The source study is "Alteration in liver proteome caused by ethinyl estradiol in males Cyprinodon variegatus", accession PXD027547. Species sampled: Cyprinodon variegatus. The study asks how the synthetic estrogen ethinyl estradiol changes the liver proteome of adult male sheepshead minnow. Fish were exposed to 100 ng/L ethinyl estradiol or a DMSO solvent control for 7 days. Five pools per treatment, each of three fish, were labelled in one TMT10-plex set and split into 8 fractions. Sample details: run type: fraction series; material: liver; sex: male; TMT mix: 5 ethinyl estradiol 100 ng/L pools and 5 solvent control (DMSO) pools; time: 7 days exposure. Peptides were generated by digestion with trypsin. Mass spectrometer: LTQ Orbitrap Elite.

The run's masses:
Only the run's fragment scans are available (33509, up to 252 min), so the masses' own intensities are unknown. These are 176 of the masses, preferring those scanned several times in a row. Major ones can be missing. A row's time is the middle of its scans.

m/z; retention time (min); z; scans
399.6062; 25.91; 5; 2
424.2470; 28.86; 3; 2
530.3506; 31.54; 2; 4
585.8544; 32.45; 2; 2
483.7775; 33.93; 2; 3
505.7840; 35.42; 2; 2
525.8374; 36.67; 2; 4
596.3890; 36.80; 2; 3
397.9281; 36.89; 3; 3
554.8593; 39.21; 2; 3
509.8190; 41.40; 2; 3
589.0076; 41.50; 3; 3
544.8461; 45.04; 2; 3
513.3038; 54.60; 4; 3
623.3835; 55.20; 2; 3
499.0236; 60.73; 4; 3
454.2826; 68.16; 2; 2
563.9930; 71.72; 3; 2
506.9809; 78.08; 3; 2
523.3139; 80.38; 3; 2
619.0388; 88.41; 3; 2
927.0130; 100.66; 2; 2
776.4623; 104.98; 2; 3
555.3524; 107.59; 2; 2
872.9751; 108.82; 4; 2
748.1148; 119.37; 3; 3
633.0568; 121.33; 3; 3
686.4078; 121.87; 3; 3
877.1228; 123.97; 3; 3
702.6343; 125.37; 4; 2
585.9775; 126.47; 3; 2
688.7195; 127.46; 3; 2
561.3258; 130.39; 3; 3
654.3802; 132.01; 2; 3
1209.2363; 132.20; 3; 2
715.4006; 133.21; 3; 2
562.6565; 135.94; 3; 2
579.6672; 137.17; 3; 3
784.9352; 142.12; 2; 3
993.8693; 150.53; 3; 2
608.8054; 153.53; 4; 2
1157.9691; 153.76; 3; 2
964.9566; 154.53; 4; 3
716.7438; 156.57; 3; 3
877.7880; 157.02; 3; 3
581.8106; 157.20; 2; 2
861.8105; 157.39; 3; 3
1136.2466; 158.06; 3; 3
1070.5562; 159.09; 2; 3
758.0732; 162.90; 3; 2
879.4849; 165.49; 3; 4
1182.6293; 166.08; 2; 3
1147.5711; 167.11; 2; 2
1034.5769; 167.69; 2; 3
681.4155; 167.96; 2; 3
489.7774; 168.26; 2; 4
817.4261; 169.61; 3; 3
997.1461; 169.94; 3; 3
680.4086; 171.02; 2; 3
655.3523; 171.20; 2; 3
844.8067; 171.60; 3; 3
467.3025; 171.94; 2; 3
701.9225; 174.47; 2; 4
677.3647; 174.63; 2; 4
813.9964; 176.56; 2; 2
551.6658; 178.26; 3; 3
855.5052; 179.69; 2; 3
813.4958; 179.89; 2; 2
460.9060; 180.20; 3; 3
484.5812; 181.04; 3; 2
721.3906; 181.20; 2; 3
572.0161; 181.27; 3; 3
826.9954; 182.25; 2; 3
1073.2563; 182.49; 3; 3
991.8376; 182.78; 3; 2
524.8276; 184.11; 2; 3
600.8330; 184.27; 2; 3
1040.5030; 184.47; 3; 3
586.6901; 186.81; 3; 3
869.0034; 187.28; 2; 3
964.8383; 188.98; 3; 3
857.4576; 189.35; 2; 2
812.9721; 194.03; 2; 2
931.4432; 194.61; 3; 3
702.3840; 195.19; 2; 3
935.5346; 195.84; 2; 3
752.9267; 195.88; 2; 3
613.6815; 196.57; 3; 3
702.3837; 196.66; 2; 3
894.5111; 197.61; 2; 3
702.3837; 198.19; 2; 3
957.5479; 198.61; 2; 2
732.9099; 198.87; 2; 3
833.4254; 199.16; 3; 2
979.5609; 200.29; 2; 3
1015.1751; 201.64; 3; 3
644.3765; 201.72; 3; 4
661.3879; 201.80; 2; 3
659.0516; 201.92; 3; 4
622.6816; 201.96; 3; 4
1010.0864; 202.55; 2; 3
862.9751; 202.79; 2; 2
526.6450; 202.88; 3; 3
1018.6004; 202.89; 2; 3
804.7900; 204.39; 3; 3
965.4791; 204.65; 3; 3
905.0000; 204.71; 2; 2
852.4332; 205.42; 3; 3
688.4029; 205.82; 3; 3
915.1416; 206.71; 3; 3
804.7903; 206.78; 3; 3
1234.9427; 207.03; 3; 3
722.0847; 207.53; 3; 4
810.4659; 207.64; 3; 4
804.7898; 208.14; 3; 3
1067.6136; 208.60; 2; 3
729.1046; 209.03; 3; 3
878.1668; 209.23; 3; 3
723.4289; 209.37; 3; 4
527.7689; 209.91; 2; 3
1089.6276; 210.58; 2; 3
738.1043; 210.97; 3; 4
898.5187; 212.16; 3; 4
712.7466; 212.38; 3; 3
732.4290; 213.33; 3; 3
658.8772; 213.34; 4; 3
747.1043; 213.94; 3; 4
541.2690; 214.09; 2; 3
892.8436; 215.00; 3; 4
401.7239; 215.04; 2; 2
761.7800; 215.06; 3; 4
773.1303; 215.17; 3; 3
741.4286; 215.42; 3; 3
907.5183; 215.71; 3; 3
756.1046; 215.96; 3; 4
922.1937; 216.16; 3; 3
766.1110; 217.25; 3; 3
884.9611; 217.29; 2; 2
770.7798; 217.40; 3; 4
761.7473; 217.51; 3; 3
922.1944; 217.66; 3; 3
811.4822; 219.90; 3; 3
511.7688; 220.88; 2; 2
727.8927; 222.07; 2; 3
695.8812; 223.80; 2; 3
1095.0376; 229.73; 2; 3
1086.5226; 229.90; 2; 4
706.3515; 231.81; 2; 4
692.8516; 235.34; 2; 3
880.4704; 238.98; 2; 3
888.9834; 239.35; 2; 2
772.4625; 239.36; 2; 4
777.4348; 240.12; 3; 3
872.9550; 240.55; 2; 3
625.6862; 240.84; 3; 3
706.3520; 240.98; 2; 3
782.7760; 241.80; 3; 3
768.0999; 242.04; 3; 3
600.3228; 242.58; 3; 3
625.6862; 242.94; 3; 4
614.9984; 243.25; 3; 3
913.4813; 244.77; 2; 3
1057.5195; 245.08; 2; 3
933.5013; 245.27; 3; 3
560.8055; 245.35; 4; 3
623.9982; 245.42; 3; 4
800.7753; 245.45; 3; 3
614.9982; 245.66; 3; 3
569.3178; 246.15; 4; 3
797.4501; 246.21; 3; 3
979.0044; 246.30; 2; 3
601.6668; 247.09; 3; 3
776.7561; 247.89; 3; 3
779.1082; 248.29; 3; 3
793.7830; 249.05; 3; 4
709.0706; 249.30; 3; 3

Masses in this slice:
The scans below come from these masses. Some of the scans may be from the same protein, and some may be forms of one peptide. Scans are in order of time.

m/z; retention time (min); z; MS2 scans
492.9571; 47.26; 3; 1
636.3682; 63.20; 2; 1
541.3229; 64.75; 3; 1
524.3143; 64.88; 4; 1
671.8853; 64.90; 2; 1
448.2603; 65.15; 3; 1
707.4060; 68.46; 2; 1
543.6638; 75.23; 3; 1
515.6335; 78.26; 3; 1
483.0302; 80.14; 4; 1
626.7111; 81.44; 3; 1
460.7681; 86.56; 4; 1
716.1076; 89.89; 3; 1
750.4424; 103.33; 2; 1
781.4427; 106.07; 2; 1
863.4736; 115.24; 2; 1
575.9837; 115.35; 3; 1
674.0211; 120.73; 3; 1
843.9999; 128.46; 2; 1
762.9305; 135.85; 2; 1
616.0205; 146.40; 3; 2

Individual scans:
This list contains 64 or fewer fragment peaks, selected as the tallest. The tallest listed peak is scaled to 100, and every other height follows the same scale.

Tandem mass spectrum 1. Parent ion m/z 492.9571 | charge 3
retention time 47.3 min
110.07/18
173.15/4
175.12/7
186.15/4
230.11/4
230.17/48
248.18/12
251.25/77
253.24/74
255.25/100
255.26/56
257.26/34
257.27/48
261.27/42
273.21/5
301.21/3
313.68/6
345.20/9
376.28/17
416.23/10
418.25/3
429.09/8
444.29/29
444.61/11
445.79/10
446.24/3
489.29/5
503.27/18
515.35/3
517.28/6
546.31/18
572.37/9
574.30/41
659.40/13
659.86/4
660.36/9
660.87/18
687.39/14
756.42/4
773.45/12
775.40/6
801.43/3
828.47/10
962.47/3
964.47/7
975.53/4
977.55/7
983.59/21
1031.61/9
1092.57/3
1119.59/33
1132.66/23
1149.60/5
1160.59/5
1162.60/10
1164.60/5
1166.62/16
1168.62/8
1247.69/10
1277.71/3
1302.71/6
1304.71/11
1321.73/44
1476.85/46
Peak identities:
- whole tag, 230.17
- prec, 1476.85
- b(4), 574.30
- y(9), 1132.66
- b(3), 503.27
- a(4), 546.31
- y(1), 376.28
- b(5), 687.39
- y(4)-NH3, 659.40
- y(5)-NH3, 773.45
- y(3)-NH3, 572.37
- b(1), 345.20
- y(8), 1031.61
- b(2), 446.24
- y(2)-NH3, 515.35
- a(2), 418.25
- b(6), 801.43
Candidate sequences:
1. (tmt)-DTGALNSGRK(tmt) (firm)

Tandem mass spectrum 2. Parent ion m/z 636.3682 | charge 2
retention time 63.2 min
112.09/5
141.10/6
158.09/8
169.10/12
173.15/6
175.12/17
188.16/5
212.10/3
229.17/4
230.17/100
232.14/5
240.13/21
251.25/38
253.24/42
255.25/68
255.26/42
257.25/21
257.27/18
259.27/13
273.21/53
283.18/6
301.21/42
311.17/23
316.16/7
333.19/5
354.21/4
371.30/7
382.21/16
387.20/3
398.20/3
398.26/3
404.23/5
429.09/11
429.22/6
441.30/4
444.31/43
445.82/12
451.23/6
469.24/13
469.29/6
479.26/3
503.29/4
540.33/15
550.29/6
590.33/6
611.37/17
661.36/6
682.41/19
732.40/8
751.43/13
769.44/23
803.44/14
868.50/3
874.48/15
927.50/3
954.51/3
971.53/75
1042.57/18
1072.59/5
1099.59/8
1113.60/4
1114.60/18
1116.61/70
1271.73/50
Peak identities:
- whole tag, 230.17
- y(11), 971.53
- a(1), 273.21
- prec, 1271.73
- b(1), 301.21
- int(PAAA), 311.17
- b(7), 769.44
- int(PAA), 240.13
- b(6), 682.41
- y(1), 175.12
- b(5), 611.37
- int(PAAAA), 382.21
- y(10), 874.48
- b(4), 540.33
- y(9), 803.44
- b(7)-H2O, 751.43
- int(PAAAAS), 469.24
- y(1)-NH3, 158.09
- y(8), 732.40
- y(3)-NH3, 316.16
- b(3), 469.29
- y(6), 590.33
- y(7), 661.36
- y(4), 404.23
- imm R-NH3, 112.09
- y(2), 232.14
- y(3), 333.19
- a(3), 441.30
- y(5), 503.29
- b(2), 398.26
- b(8), 868.50
- y(4)-NH3, 387.20
- y(11)-NH3, 954.51
Candidate sequences:
1. (tmt)-APAAAASVATGR (firm)

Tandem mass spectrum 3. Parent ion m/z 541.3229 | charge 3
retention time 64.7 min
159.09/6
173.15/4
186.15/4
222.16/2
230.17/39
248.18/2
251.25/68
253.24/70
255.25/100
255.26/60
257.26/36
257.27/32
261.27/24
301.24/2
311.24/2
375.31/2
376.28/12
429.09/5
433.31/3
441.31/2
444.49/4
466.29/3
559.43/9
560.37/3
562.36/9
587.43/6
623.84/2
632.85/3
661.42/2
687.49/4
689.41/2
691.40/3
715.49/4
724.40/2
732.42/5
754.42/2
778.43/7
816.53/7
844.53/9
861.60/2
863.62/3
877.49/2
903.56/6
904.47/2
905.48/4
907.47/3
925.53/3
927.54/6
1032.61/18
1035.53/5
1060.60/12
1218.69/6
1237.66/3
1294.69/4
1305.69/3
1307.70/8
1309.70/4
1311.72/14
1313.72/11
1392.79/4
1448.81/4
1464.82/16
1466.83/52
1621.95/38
Peak identities:
- whole tag, 230.17
- prec, 1621.95
- a(5), 1032.61
- b(5), 1060.60
- y(1), 376.28
- y(2), 562.36
- a(1), 559.43
- b(3), 844.53
- y(4), 778.43
- a(3), 816.53
- imm W, 159.09
- b(1), 587.43
- y(6), 1035.53
- a(2), 687.49
- b(2), 715.49
- b(4)(2+), 466.29
- y(3), 691.40
- y(5), 907.47
- b(6)(2+), 623.84
Candidate sequences:
1. (tmt)-K(tmt)QESEWK(tmt) (good)

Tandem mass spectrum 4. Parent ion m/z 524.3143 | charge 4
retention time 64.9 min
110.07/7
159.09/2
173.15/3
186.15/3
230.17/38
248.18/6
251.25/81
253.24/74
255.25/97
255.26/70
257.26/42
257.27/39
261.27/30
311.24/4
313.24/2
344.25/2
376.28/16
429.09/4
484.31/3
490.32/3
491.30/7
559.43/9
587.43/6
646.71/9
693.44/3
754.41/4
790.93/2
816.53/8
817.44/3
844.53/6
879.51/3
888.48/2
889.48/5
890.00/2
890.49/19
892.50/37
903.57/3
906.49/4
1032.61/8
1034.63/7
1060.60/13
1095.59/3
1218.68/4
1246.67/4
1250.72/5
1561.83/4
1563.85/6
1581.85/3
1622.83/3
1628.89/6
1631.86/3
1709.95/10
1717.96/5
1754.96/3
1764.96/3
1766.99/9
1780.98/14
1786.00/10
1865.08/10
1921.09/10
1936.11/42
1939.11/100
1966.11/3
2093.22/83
Against scan 3, the neutral mass is about 472.28 Da heavier. Shared peaks include that scan's b(1), b(3), b(5) and y(1). Moved by the same mass: that scan's y(2) to 1034.63 (y(4) here), y(4) to 1250.72 (y(6) here).
Peak identities:
- whole tag, 230.17
- y(1), 376.28
- b(5), 1060.60
- a(1), 559.43
- a(3), 816.53
- a(5), 1032.61
- y(2), 491.30
- y(4), 1034.63
- b(3), 844.53
- b(1), 587.43
- y(6), 1250.72
- b(6), 1246.67
- y(8)(2+), 754.41
- a(6), 1218.68
- imm W, 159.09
Candidate sequences:
1. (tmt)-K(tmt)QESEWK(tmt)DK(tmt) (good)

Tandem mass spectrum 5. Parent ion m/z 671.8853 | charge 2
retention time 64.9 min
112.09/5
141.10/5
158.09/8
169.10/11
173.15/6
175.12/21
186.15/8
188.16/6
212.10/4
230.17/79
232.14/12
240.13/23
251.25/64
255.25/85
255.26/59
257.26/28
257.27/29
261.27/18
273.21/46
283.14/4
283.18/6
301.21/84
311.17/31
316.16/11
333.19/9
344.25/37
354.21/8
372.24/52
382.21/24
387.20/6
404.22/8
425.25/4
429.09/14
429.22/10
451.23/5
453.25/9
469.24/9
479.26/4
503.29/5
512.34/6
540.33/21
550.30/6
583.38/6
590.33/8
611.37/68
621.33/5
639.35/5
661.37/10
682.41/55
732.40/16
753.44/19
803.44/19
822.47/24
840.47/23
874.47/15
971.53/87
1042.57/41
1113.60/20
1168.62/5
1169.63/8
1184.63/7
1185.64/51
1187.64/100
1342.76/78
Relative to scan 2, the neutral mass is about 71.03 Da heavier. Recurring here: scan 2's y(4), y(5), y(6), y(7), y(8), y(9), y(10) and y(11). Shifted by that mass: scan 2's b(3) to 540.33 (b(4) here), b(4) to 611.37 (b(5) here), b(5) to 682.41 (b(6) here), b(6) to 753.44 (b(7) here), b(7) to 840.47 (b(8) here).
Peak identities:
- y(11), 971.53
- b(1), 301.21
- whole tag, 230.17
- prec, 1342.76
- b(5), 611.37
- b(6), 682.41
- b(2), 372.24
- a(1), 273.21
- y(12), 1042.57
- a(2), 344.25
- int(APAA), 311.17
- b(8)-H2O, 822.47
- int(PAAAA), 382.21
- int(APA), 240.13
- b(8), 840.47
- y(1), 175.12
- b(4), 540.33
- b(7), 753.44
- y(9), 803.44
- y(8), 732.40
- y(10), 874.47
- y(2), 232.14
- y(3)-NH3, 316.16
- int(AP), 169.10
- y(7), 661.37
- int(PAAAAS), 469.24
- y(3), 333.19
- y(1)-NH3, 158.09
- y(4), 404.22
- y(6), 590.33
- a(4), 512.34
- a(5), 583.38
- y(4)-NH3, 387.20
- imm R-NH3, 112.09
- int(AP-CO), 141.10
- y(5), 503.29
Candidate sequences:
1. (tmt)-AAPAAAASVATGR (firm)

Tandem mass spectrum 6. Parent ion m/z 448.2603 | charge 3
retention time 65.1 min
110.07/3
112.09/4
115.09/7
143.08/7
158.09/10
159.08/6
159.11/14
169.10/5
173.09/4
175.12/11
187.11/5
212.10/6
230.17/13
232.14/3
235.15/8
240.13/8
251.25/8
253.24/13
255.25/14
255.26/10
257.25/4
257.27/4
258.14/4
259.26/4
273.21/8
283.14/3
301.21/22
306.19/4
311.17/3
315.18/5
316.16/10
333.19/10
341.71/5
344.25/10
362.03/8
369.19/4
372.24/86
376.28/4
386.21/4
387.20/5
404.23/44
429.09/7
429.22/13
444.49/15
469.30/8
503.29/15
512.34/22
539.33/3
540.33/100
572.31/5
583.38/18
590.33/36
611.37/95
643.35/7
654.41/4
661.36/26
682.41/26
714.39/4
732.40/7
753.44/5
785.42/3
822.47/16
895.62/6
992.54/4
The same neutral mass as scan 5, at another charge and at about the same time. Shared peaks include scan 5's y(1), y(2), y(3), y(4), y(5), y(6), y(7) and y(8).
Peak identities:
- b(4), 540.33
- b(5), 611.37
- b(2), 372.24
- y(4), 404.23
- y(6), 590.33
- y(7), 661.36
- b(6), 682.41
- b(1), 301.21
- a(4), 512.34
- a(5), 583.38
- b(8)-H2O, 822.47
- y(5), 503.29
- int(SV-CO), 159.11
- whole tag, 230.17
- y(1), 175.12
- a(2), 344.25
- y(1)-NH3, 158.09
- y(3)-NH3, 316.16
- y(3), 333.19
- b(3), 469.30
- int(APA), 240.13
- a(1), 273.21
- y(7)-H2O, 643.35
- y(8), 732.40
- int(AA), 143.08
- int(AA-CO), 115.09
- int(AS), 159.08
- y(6)-H2O, 572.31
- y(3)-H2O, 315.18
- b(7), 753.44
- int(SV), 187.11
- y(4)-NH3, 387.20
- int(AP), 169.10
- y(8)-H2O, 714.39
- a(6), 654.41
- int(AT), 173.09
- y(4)-H2O, 386.21
- imm R-NH3, 112.09
- int(ASV), 258.14
- y(9)-H2O, 785.42
- int(APAA), 311.17
- y(2), 232.14
Candidate sequences:
1. (tmt)-AAPAAAASVATGR (firm)

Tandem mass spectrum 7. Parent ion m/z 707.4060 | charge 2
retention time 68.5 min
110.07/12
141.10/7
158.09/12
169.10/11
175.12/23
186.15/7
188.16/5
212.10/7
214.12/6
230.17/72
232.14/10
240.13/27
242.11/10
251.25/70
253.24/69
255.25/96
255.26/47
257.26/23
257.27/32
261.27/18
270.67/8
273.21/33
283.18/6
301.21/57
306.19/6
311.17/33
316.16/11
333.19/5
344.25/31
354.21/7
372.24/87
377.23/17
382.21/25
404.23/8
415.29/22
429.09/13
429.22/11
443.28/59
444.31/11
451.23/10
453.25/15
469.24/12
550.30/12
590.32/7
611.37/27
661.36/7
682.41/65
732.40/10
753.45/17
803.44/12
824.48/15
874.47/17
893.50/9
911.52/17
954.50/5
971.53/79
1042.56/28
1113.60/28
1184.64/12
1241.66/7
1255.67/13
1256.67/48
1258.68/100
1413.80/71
Relative to scan 6, the neutral mass is about 71.04 Da heavier. Shared peaks include scan 6's b(2), y(1), y(2), y(3), y(4), y(6), y(7) and y(8). Moved by the same mass: that scan's b(4) to 611.37 (b(5) here), b(5) to 682.41 (b(6) here), b(6) to 753.45 (b(7) here), b(7) to 824.48 (b(8) here).
Peak identities:
- b(2), 372.24
- y(11), 971.53
- whole tag, 230.17
- prec, 1413.80
- b(6), 682.41
- b(3), 443.28
- b(1), 301.21
- a(1), 273.21
- int(AAPA), 311.17
- a(2), 344.25
- y(12), 1042.56
- y(13), 1113.60
- b(5), 611.37
- int(AAP), 240.13
- int(PAAAA), 382.21
- y(1), 175.12
- a(3), 415.29
- b(7), 753.45
- b(9), 911.52
- y(10), 874.47
- b(8), 824.48
- int(PAAAAS), 469.24
- y(9), 803.44
- y(1)-NH3, 158.09
- y(3)-NH3, 316.16
- int(AP), 169.10
- y(8), 732.40
- y(2), 232.14
- b(9)-H2O, 893.50
- y(4), 404.23
- y(6), 590.32
- y(7), 661.36
- int(AP-CO), 141.10
- int(AAA), 214.12
- y(3), 333.19
- y(11)-NH3, 954.50
Candidate sequences:
1. (tmt)-AAAPAAAASVATGR (firm)

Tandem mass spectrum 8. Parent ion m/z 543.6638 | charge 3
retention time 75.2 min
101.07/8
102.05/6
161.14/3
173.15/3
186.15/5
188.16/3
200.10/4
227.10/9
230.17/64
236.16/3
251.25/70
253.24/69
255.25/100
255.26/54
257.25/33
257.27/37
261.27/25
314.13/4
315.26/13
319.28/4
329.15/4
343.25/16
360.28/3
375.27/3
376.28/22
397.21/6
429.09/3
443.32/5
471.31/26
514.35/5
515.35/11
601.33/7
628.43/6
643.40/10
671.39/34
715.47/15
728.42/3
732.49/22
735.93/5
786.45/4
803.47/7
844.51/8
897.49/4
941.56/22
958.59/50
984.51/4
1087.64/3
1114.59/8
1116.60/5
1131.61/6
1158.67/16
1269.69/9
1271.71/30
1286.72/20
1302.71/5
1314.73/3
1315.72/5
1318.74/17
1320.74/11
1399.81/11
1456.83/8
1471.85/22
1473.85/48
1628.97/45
Peak identities:
- whole tag, 230.17
- y(6), 958.59
- prec, 1628.97
- b(4), 671.39
- b(2), 471.31
- y(1), 376.28
- y(4), 732.49
- y(6)-NH3, 941.56
- y(9), 1286.72
- y(8), 1158.67
- b(1), 343.25
- y(4)-NH3, 715.47
- a(1), 315.26
- y(2)-NH3, 515.35
- a(4), 643.40
- y(9)-NH3, 1269.69
- y(5)-NH3, 844.51
- imm Q, 101.07
- imm E, 102.05
- y(3)-NH3, 628.43
- a(2), 443.32
- a(3), 514.35
- b(6), 897.49
- int(PES), 314.13
- b(7), 984.51
- int(QAE), 329.15
- y(7), 1087.64
Candidate sequences:
1. (tmt)-LQAEPESLRK(tmt) (firm)

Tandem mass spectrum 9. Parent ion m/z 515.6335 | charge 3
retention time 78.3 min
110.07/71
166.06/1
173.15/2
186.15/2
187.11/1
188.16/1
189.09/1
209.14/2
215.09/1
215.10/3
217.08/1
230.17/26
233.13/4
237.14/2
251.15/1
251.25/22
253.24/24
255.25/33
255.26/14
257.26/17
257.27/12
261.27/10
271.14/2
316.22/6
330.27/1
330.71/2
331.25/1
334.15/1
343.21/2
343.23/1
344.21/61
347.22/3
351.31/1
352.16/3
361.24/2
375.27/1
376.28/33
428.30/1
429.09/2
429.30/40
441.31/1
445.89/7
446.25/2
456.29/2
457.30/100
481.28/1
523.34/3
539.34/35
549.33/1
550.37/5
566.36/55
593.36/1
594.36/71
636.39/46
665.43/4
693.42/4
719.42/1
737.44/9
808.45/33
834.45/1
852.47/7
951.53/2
Peak identities:
- b(2), 457.30
- b(3), 594.36
- imm H, 110.07
- b(1), 344.21
- a(3), 566.36
- y(3), 636.39
- a(2), 429.30
- y(2), 539.34
- b(5), 808.45
- y(1), 376.28
- whole tag, 230.17
- y(4), 737.44
- y(5), 852.47
- a(1), 316.22
- int(HVD), 352.16
- int(VD), 215.10
- b(4)(2+), 347.22
- int(HV-CO), 209.14
- y(6), 951.53
- b(6)-H2O(2+), 446.25
- int(HV), 237.14
- int(VD-CO), 187.11
- int(DT), 217.08
- int(DT-CO), 189.09
- y(4)-H2O, 719.42
- y(5)-H2O, 834.45
- int(IH), 251.15
Candidate sequences:
1. (tmt)-NIHVDTPYK(tmt) (firm)

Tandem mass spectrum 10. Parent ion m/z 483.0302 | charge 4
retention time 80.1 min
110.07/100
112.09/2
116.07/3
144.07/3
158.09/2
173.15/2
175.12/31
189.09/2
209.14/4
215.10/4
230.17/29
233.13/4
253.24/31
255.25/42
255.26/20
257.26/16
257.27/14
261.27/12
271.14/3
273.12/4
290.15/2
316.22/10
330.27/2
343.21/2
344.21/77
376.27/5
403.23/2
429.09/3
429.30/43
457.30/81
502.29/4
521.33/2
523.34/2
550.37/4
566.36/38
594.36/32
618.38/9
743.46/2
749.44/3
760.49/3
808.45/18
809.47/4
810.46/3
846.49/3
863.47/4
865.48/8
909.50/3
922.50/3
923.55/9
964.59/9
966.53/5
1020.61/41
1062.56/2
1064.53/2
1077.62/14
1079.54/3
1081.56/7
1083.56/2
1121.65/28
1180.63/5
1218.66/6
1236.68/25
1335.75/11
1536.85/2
Relative to scan 9, the neutral mass is about 384.21 Da heavier. The peaks in common include that scan's b(1), b(2), b(3) and b(5). Moved by the same mass: scan 9's y(1) to 760.49 (y(4) here), y(2) to 923.55 (y(5) here), y(3) to 1020.61 (y(6) here), y(4) to 1121.65 (y(7) here), y(5) to 1236.68 (y(8) here).
Peak identities:
- imm H, 110.07
- b(2), 457.30
- b(1), 344.21
- a(2), 429.30
- y(6), 1020.61
- a(3), 566.36
- b(3), 594.36
- y(1), 175.12
- whole tag, 230.17
- y(7), 1121.65
- y(8), 1236.68
- b(5), 808.45
- y(9), 1335.75
- a(1), 316.22
- int(PYK(tmt)), 618.38
- y(5), 923.55
- y(8)-H2O, 1218.66
- int(VD), 215.10
- y(6)-NH3(2+), 502.29
- y(2)-NH3, 273.12
- y(4), 760.49
- int(PYK(tmt)ID), 846.49
- b(6), 909.50
- int(YK(tmt)ID), 749.44
- imm R-NH3, 112.09
- y(3), 403.23
- y(2), 290.15
- int(YK(tmt)), 521.33
- y(1)-NH3, 158.09
- y(4)-NH3, 743.46
Candidate sequences:
1. (tmt)-NIHVDTPYK(tmt)IDR (firm)

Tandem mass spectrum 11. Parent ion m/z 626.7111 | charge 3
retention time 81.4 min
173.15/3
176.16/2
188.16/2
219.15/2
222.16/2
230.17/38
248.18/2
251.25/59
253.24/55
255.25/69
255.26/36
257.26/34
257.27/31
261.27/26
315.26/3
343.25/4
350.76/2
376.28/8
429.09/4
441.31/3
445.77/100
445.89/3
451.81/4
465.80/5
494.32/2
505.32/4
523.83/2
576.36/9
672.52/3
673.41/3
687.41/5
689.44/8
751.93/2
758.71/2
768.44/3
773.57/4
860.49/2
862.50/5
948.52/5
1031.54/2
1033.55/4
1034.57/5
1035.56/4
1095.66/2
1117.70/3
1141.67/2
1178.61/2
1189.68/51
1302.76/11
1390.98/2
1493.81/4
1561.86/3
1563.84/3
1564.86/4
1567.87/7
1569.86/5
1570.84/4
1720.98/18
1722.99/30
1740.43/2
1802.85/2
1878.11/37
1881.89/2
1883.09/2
Peak identities:
- b(7), 1189.68
- whole tag, 230.17
- prec, 1878.11
- b(8), 1302.76
- y(3), 576.36
- y(1), 376.28
- y(4), 689.44
- b(4)(2+), 465.80
- b(9)(2+), 687.41
- y(7), 948.52
- y(2), 505.32
- b(1), 343.25
- a(3), 773.57
- a(1), 315.26
- y(10)(2+), 768.44
- a(2), 672.52
- b(2)(2+), 350.76
- b(10)(2+), 751.93
- b(5)(2+), 494.32
- y(9), 1178.61
Candidate sequences:
1. (tmt)-LK(tmt)TEGSDLAEK(tmt) (firm)

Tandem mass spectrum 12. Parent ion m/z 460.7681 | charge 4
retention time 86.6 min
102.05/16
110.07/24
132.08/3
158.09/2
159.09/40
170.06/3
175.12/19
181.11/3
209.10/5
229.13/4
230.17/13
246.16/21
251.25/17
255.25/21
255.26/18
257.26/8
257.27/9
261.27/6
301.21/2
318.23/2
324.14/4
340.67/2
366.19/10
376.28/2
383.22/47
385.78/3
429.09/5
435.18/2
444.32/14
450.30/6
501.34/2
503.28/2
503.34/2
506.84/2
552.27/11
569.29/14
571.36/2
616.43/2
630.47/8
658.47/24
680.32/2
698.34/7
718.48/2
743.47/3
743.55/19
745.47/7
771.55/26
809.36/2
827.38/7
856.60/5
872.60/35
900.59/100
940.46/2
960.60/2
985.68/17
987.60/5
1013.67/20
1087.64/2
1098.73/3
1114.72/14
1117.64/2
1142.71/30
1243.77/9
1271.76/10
Peak identities:
- b(4), 900.59
- y(3), 383.22
- imm W, 159.09
- a(4), 872.60
- b(6), 1142.71
- b(3), 771.55
- imm H, 110.07
- b(2), 658.47
- y(2), 246.16
- b(5), 1013.67
- a(3), 743.55
- y(1), 175.12
- a(5), 985.68
- imm E, 102.05
- a(6), 1114.72
- y(4), 569.29
- whole tag, 230.17
- y(4)-NH3, 552.27
- b(7), 1271.76
- y(3)-NH3, 366.19
- a(7), 1243.77
- a(2), 630.47
- y(5), 698.34
- y(6), 827.38
- int(HA), 209.10
- int(WH), 324.14
- y(2)-NH3, 229.13
- int(HA-CO), 181.11
- b(1), 301.21
- y(5)-H2O, 680.32
- y(1)-NH3, 158.09
- y(6)-H2O, 809.36
- y(7), 940.46
- y(5)-H2O(2+), 340.67
Candidate sequences:
1. (tmt)-AK(tmt)LELEEWHAR (firm)

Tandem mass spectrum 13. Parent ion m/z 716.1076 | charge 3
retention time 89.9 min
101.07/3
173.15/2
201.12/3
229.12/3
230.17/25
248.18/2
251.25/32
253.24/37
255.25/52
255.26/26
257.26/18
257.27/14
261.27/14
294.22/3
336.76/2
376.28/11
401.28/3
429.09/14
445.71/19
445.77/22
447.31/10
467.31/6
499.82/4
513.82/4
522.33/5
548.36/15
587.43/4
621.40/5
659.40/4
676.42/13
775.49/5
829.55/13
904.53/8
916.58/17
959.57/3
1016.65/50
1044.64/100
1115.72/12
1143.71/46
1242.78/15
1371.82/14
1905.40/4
Peak identities:
- b(5), 1044.64
- a(5), 1016.65
- b(6), 1143.71
- whole tag, 230.17
- b(4), 916.58
- y(3), 548.36
- b(7), 1242.78
- b(8), 1371.82
- b(3), 829.55
- y(4), 676.42
- a(6), 1115.72
- y(1), 376.28
- y(2), 447.31
- y(6), 904.53
- y(5), 775.49
- y(4)-NH3, 659.40
- b(1), 587.43
- b(5)-H2O(2+), 513.82
- imm Q, 101.07
- int(VE-CO), 201.12
- int(VE), 229.12
- b(1)(2+), 294.22
Candidate sequences:
1. (tmt)-K(tmt)LESQVVEVQTAK(tmt) (firm)

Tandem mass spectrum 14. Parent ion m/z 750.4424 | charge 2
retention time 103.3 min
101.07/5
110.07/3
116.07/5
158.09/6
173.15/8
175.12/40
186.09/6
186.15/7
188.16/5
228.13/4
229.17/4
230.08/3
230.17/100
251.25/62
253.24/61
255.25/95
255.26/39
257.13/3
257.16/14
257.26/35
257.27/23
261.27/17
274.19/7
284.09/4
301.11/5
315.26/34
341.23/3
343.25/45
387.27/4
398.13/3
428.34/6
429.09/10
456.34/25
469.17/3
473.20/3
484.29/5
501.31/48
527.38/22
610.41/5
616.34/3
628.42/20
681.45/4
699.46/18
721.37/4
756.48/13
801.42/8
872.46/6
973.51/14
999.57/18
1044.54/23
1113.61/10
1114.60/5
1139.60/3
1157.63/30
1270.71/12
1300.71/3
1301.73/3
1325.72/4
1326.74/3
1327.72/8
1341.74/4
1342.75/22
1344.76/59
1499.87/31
Peak identities:
- whole tag, 230.17
- y(4), 501.31
- b(1), 343.25
- y(1), 175.12
- a(1), 315.26
- prec, 1499.87
- y(11), 1157.63
- b(2), 456.34
- y(10), 1044.54
- b(3), 527.38
- b(4), 628.42
- b(8), 999.57
- b(5), 699.46
- y(2)-NH3, 257.16
- y(9), 973.51
- b(6), 756.48
- b(9), 1113.61
- y(7), 801.42
- y(2), 274.19
- y(1)-NH3, 158.09
- y(8), 872.46
- a(2), 428.34
- y(4)-NH3, 484.29
- int(GQD), 301.11
- b(4)-H2O, 610.41
- imm Q, 101.07
- y(3), 387.27
- b(5)-H2O, 681.45
- int(AGQ), 257.13
- y(5), 616.34
Candidate sequences:
1. (tmt)-LLATAGQDNIVR (firm)

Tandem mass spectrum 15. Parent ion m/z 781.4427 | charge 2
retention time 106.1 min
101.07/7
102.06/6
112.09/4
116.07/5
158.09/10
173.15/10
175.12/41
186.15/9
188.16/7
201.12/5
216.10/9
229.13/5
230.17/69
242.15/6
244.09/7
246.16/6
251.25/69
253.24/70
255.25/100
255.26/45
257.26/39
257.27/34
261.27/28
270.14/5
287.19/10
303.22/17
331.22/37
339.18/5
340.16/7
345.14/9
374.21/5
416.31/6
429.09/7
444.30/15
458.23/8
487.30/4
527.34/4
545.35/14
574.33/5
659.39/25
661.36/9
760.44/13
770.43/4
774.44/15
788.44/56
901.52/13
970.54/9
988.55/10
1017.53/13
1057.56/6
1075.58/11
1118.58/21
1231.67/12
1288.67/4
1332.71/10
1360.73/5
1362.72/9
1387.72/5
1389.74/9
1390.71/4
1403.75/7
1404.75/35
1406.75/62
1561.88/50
Peak identities:
- whole tag, 230.17
- b(5), 788.44
- prec, 1561.88
- y(1), 175.12
- b(1), 331.22
- b(4), 659.39
- y(10), 1118.58
- a(1), 303.22
- y(7), 774.44
- b(2), 444.30
- b(3), 545.35
- a(5), 760.44
- y(9), 1017.53
- b(6), 901.52
- y(11), 1231.67
- b(8), 1075.58
- y(1)-NH3, 158.09
- b(7), 988.55
- int(TNE), 345.14
- y(6), 661.36
- b(7)-H2O, 970.54
- int(LTNE), 458.23
- imm Q, 101.07
- y(2), 246.16
- a(2), 416.31
- b(8)-H2O, 1057.56
- imm E, 102.06
- y(2)-NH3, 229.13
- y(3), 374.21
- y(5), 574.33
- b(3)-H2O, 527.34
- b(5)-H2O, 770.43
- imm R-NH3, 112.09
- y(4), 487.30
Candidate sequences:
1. (tmt)-TLTNEISSLQAR (firm)

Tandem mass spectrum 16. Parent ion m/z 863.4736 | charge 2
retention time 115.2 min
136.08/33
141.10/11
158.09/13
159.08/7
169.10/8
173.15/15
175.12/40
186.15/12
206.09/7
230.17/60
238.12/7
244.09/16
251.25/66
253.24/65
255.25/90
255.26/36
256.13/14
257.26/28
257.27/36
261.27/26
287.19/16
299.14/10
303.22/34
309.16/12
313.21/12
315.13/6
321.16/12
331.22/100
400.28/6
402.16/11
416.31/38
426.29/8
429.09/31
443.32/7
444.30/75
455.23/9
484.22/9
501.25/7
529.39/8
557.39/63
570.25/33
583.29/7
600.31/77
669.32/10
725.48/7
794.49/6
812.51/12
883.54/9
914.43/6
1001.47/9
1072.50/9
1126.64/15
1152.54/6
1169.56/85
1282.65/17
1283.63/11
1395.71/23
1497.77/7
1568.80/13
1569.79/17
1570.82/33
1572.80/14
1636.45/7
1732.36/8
Peak identities:
- b(1), 331.22
- y(10), 1169.56
- y(4), 600.31
- b(2), 444.30
- b(3), 557.39
- whole tag, 230.17
- y(1), 175.12
- a(2), 416.31
- a(1), 303.22
- int(PASAQD), 570.25
- imm Y, 136.08
- y(11), 1282.65
- int(QD), 244.09
- int(PAS), 256.13
- y(1)-NH3, 158.09
- b(6), 812.51
- y(2)-NH3, 321.16
- int(SAQD), 402.16
- int(PA-CO), 141.10
- y(8), 1001.47
- b(7), 883.54
- int(PASAQ), 455.23
- y(9), 1072.50
- y(3)-NH3, 484.22
- b(2)-H2O, 426.29
- int(PA), 169.10
- a(3), 529.39
- y(3), 501.25
- int(AS), 159.08
- b(5), 725.48
- int(PAS-H2O), 238.12
- y(4)-NH3, 583.29
- y(7), 914.43
- int(AQD), 315.13
- y(10)-NH3, 1152.54
- b(6)-H2O, 794.49
Candidate sequences:
1. (tmt)-TILPASAQDVYYR (firm)

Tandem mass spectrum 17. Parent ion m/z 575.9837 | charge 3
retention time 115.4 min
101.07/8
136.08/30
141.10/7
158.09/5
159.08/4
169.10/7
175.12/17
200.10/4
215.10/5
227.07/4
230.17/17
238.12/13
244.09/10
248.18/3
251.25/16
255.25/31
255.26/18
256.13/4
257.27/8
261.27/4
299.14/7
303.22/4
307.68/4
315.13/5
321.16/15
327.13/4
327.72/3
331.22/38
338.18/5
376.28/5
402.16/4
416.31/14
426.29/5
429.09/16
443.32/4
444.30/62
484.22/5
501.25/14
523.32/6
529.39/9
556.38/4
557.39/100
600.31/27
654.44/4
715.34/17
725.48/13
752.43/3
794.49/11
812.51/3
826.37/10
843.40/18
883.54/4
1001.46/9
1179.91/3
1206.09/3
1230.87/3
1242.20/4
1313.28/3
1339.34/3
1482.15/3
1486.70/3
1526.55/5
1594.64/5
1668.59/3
The same neutral mass as scan 16, in a different charge state and at about the same time. Recurring here: scan 16's b(3), b(5), b(6), b(7), y(1), y(3), y(4) and y(8).
Peak identities:
- b(3), 557.39
- b(2), 444.30
- b(1), 331.22
- imm Y, 136.08
- y(4), 600.31
- y(6), 843.40
- y(1), 175.12
- y(5), 715.34
- whole tag, 230.17
- y(2)-NH3, 321.16
- y(3), 501.25
- a(2), 416.31
- int(PAS-H2O), 238.12
- b(5), 725.48
- b(6)-H2O, 794.49
- y(6)-NH3, 826.37
- int(QD), 244.09
- a(3), 529.39
- y(8), 1001.46
- imm Q, 101.07
- int(YY-CO), 299.14
- int(PA-CO), 141.10
- int(PA), 169.10
- y(2), 338.18
- y(1)-NH3, 158.09
- y(3)-NH3, 484.22
- b(2)-H2O, 426.29
- int(DV), 215.10
- int(AQD), 315.13
- int(PAS), 256.13
- int(YY), 327.13
- b(7), 883.54
- a(1), 303.22
- b(4), 654.44
- int(SAQD), 402.16
- int(AQ), 200.10
- int(AS), 159.08
- b(6), 812.51
Candidate sequences:
1. (tmt)-TILPASAQDVYYR (firm)

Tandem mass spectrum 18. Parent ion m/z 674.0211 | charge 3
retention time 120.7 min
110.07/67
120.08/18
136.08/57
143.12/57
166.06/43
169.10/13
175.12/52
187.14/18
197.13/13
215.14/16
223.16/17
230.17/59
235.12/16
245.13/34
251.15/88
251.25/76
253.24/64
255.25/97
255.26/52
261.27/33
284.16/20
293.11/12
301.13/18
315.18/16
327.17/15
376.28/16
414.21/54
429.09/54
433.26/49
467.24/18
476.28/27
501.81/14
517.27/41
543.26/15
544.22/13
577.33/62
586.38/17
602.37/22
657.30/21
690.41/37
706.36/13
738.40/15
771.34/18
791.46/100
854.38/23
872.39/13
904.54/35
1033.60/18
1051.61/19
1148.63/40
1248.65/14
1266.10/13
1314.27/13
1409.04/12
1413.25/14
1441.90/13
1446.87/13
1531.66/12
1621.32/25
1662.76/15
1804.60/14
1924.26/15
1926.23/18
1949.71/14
Peak identities:
- y(7), 791.46
- b(2), 251.15
- imm H, 110.07
- y(5), 577.33
- imm Y, 136.08
- b(3), 414.21
- y(1), 175.12
- y(6), 690.41
- y(8), 904.54
- y(4), 476.28
- b(7)-H2O, 854.38
- b(5), 657.30
- y(9), 1051.61
- imm F, 120.08
- y(9)-H2O, 1033.60
- b(6), 771.34
- a(2), 223.16
- b(4), 543.26
- int(HYEN), 544.22
- b(7), 872.39
Candidate sequences:
1. IHYENNTPFLTITSITR (firm)

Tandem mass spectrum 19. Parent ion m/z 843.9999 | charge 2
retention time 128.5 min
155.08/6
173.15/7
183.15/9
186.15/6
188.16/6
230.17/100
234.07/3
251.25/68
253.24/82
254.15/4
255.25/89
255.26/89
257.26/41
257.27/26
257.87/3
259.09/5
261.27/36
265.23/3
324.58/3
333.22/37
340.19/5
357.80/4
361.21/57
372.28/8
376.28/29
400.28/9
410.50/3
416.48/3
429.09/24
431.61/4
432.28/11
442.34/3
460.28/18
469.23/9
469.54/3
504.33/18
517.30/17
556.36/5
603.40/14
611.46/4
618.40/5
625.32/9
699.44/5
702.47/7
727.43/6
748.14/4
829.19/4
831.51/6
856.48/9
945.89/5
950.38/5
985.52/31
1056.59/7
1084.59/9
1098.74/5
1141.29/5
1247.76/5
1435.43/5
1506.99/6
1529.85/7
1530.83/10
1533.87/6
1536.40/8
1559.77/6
Peak identities:
- whole tag, 230.17
- b(1), 361.21
- a(1), 333.22
- b(7), 985.52
- y(1), 376.28
- b(2), 460.28
- y(2), 504.33
- b(3), 517.30
- y(3), 603.40
- a(2), 432.28
- b(6), 856.48
- int(PIEE), 469.23
- b(8), 1084.59
- y(4), 702.47
- y(5), 831.51
- b(5), 727.43
- int(PIE), 340.19
- a(5), 699.44
- int(VGP), 254.15
Candidate sequences:
1. (tmt)-MVGPIEEVVQK(tmt) (firm)

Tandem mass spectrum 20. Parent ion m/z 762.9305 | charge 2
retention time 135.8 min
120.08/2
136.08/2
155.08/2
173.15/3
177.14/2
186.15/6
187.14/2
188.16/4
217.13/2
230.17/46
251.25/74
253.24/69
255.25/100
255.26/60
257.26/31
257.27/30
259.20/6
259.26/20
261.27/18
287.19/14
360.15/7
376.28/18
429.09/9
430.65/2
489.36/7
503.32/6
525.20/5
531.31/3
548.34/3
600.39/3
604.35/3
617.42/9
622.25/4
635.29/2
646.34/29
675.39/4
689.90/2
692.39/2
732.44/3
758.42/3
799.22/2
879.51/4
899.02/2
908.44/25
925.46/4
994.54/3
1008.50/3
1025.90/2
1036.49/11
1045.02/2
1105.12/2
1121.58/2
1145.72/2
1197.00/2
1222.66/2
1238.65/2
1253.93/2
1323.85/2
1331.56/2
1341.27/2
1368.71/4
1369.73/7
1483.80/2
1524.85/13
Peak identities:
- whole tag, 230.17
- b(4), 646.34
- b(6), 908.44
- y(1), 376.28
- b(1), 287.19
- prec, 1524.85
- b(7), 1036.49
- y(3), 617.42
- int(PFD), 360.15
- y(2), 489.36
- a(3), 503.32
- a(1), 259.20
- int(FDFD), 525.20
- y(5), 879.51
- int(PFDFD), 622.25
- a(7), 1008.50
- y(6), 994.54
- y(3)-NH3, 600.39
- y(4), 732.44
- b(3), 531.31
- imm F, 120.08
- y(8), 1238.65
Candidate sequences:
1. (tmt)-GPFDFDQIK(tmt) (firm)

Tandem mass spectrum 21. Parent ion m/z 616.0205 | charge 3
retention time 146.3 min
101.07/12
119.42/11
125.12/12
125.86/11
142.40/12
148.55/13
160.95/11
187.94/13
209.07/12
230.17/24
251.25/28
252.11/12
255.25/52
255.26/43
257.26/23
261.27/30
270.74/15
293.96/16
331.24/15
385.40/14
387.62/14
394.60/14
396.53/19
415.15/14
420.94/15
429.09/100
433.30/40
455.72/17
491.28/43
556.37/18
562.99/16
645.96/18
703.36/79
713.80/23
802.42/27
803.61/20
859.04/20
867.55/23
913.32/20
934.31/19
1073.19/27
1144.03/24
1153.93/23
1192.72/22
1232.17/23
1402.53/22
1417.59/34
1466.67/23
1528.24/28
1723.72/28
Peak identities:
- b(4), 703.36
- b(2), 491.28
- y(2), 433.30
- b(5), 802.42
- whole tag, 230.17
- imm Q, 101.07
Candidate sequences:
1. (tmt)-FNPDVLQQELGK(tmt) (good)

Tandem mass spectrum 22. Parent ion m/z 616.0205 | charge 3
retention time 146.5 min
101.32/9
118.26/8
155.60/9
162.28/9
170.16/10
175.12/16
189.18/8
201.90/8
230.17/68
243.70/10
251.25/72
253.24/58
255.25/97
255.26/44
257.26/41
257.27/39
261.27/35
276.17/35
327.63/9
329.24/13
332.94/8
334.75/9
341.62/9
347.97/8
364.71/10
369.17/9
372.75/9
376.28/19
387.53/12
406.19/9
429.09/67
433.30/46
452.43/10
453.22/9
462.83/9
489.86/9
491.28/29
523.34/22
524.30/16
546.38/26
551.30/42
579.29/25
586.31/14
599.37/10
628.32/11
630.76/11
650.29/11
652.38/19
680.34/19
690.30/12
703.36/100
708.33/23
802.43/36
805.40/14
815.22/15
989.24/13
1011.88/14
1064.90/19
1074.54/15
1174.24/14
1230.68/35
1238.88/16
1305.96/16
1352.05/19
Same precursor as scan 21 and at about the same time. Recurring here: that scan's b(2), b(4), b(5) and y(2).
Peak identities:
- b(4), 703.36
- whole tag, 230.17
- y(2), 433.30
- b(5), 802.43
- b(2), 491.28
- y(3), 546.38
- y(1), 376.28
Candidate sequences:
1. (tmt)-FNPDVLQQELGK(tmt) (firm)

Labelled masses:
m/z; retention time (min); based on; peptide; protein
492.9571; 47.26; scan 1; (tmt)-DTGALNSGRK(tmt); Dolichyl-diphosphooligosaccharide--protein glycosyltransferase subunit 1 (A0A3Q2GGC5)
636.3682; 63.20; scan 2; (tmt)-APAAAASVATGR; ATP synthase subunit beta (A0A3Q2CPA7)
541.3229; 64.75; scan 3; (tmt)-K(tmt)QESEWK(tmt); Clathrin light chain (A0A3Q2G3M1)
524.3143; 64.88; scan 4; (tmt)-K(tmt)QESEWK(tmt)DK(tmt); Clathrin light chain (A0A3Q2G3M1)
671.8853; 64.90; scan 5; (tmt)-AAPAAAASVATGR; ATP synthase subunit beta (A0A3Q2CPA7)
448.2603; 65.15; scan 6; (tmt)-AAPAAAASVATGR; ATP synthase subunit beta (A0A3Q2CPA7)
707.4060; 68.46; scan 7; (tmt)-AAAPAAAASVATGR; ATP synthase subunit beta (A0A3Q2CPA7)
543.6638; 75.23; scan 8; (tmt)-LQAEPESLRK(tmt); Clathrin light chain (A0A3Q2G3M1)
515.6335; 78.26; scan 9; (tmt)-NIHVDTPYK(tmt); Dolichyl-diphosphooligosaccharide--protein glycosyltransferase subunit 1 (A0A3Q2GGC5)
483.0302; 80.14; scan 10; (tmt)-NIHVDTPYK(tmt)IDR; Dolichyl-diphosphooligosaccharide--protein glycosyltransferase subunit 1 (A0A3Q2GGC5)
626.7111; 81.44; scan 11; (tmt)-LK(tmt)TEGSDLAEK(tmt); Dolichyl-diphosphooligosaccharide--protein glycosyltransferase subunit 1 (A0A3Q2GGC5)
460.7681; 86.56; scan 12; (tmt)-AK(tmt)LELEEWHAR; Clathrin light chain (A0A3Q2G3M1)
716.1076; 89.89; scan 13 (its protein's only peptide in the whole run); (tmt)-K(tmt)LESQVVEVQTAK(tmt); Early endosome antigen 1 (A0A3Q2DTE3) (rests on one peptide)
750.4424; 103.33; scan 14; (tmt)-LLATAGQDNIVR; WD repeat-containing protein 44 (A0A3Q2CWM7)
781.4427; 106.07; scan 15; (tmt)-TLTNEISSLQAR; Dolichyl-diphosphooligosaccharide--protein glycosyltransferase subunit 1 (A0A3Q2GGC5)
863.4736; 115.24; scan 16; (tmt)-TILPASAQDVYYR; Dolichyl-diphosphooligosaccharide--protein glycosyltransferase subunit 1 (A0A3Q2GGC5)
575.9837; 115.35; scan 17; (tmt)-TILPASAQDVYYR; Dolichyl-diphosphooligosaccharide--protein glycosyltransferase subunit 1 (A0A3Q2GGC5)
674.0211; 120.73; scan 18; IHYENNTPFLTITSITR; Dolichyl-diphosphooligosaccharide--protein glycosyltransferase subunit 1 (A0A3Q2GGC5)
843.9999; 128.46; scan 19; (tmt)-MVGPIEEVVQK(tmt); ATP synthase subunit beta (A0A3Q2CPA7)
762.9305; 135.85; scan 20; (tmt)-GPFDFDQIK(tmt); WD repeat-containing protein 44 (A0A3Q2CWM7)
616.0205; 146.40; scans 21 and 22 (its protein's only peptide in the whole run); (tmt)-FNPDVLQQELGK(tmt); NAD(P)(+)--arginine ADP-ribosyltransferase (A0A3Q2CBI3) (rests on one peptide)

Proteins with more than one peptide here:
- Scans 1, 9, 10, 11, 15, 16, 17 and 18: 7 peptides of Dolichyl-diphosphooligosaccharide--protein glycosyltransferase subunit 1 (A0A3Q2GGC5). These scans cover residues 209-225, 275-287, 373-384, 501-510 and 518-540 of its 600 residues.
- Scans 2, 5, 6, 7 and 19: 4 peptides of ATP synthase subunit beta (A0A3Q2CPA7). These scans cover residues 39-52 and 499-509 of its 518 residues.
- Scans 3, 4, 8 and 12: 4 peptides of Clathrin light chain (A0A3Q2G3M1). These scans cover residues 87-96 and 114-133 of its 232 residues.
- Scans 14 and 20: 2 peptides of WD repeat-containing protein 44 (A0A3Q2CWM7). These scans cover residues 490-498 and 522-533 of its 910 residues.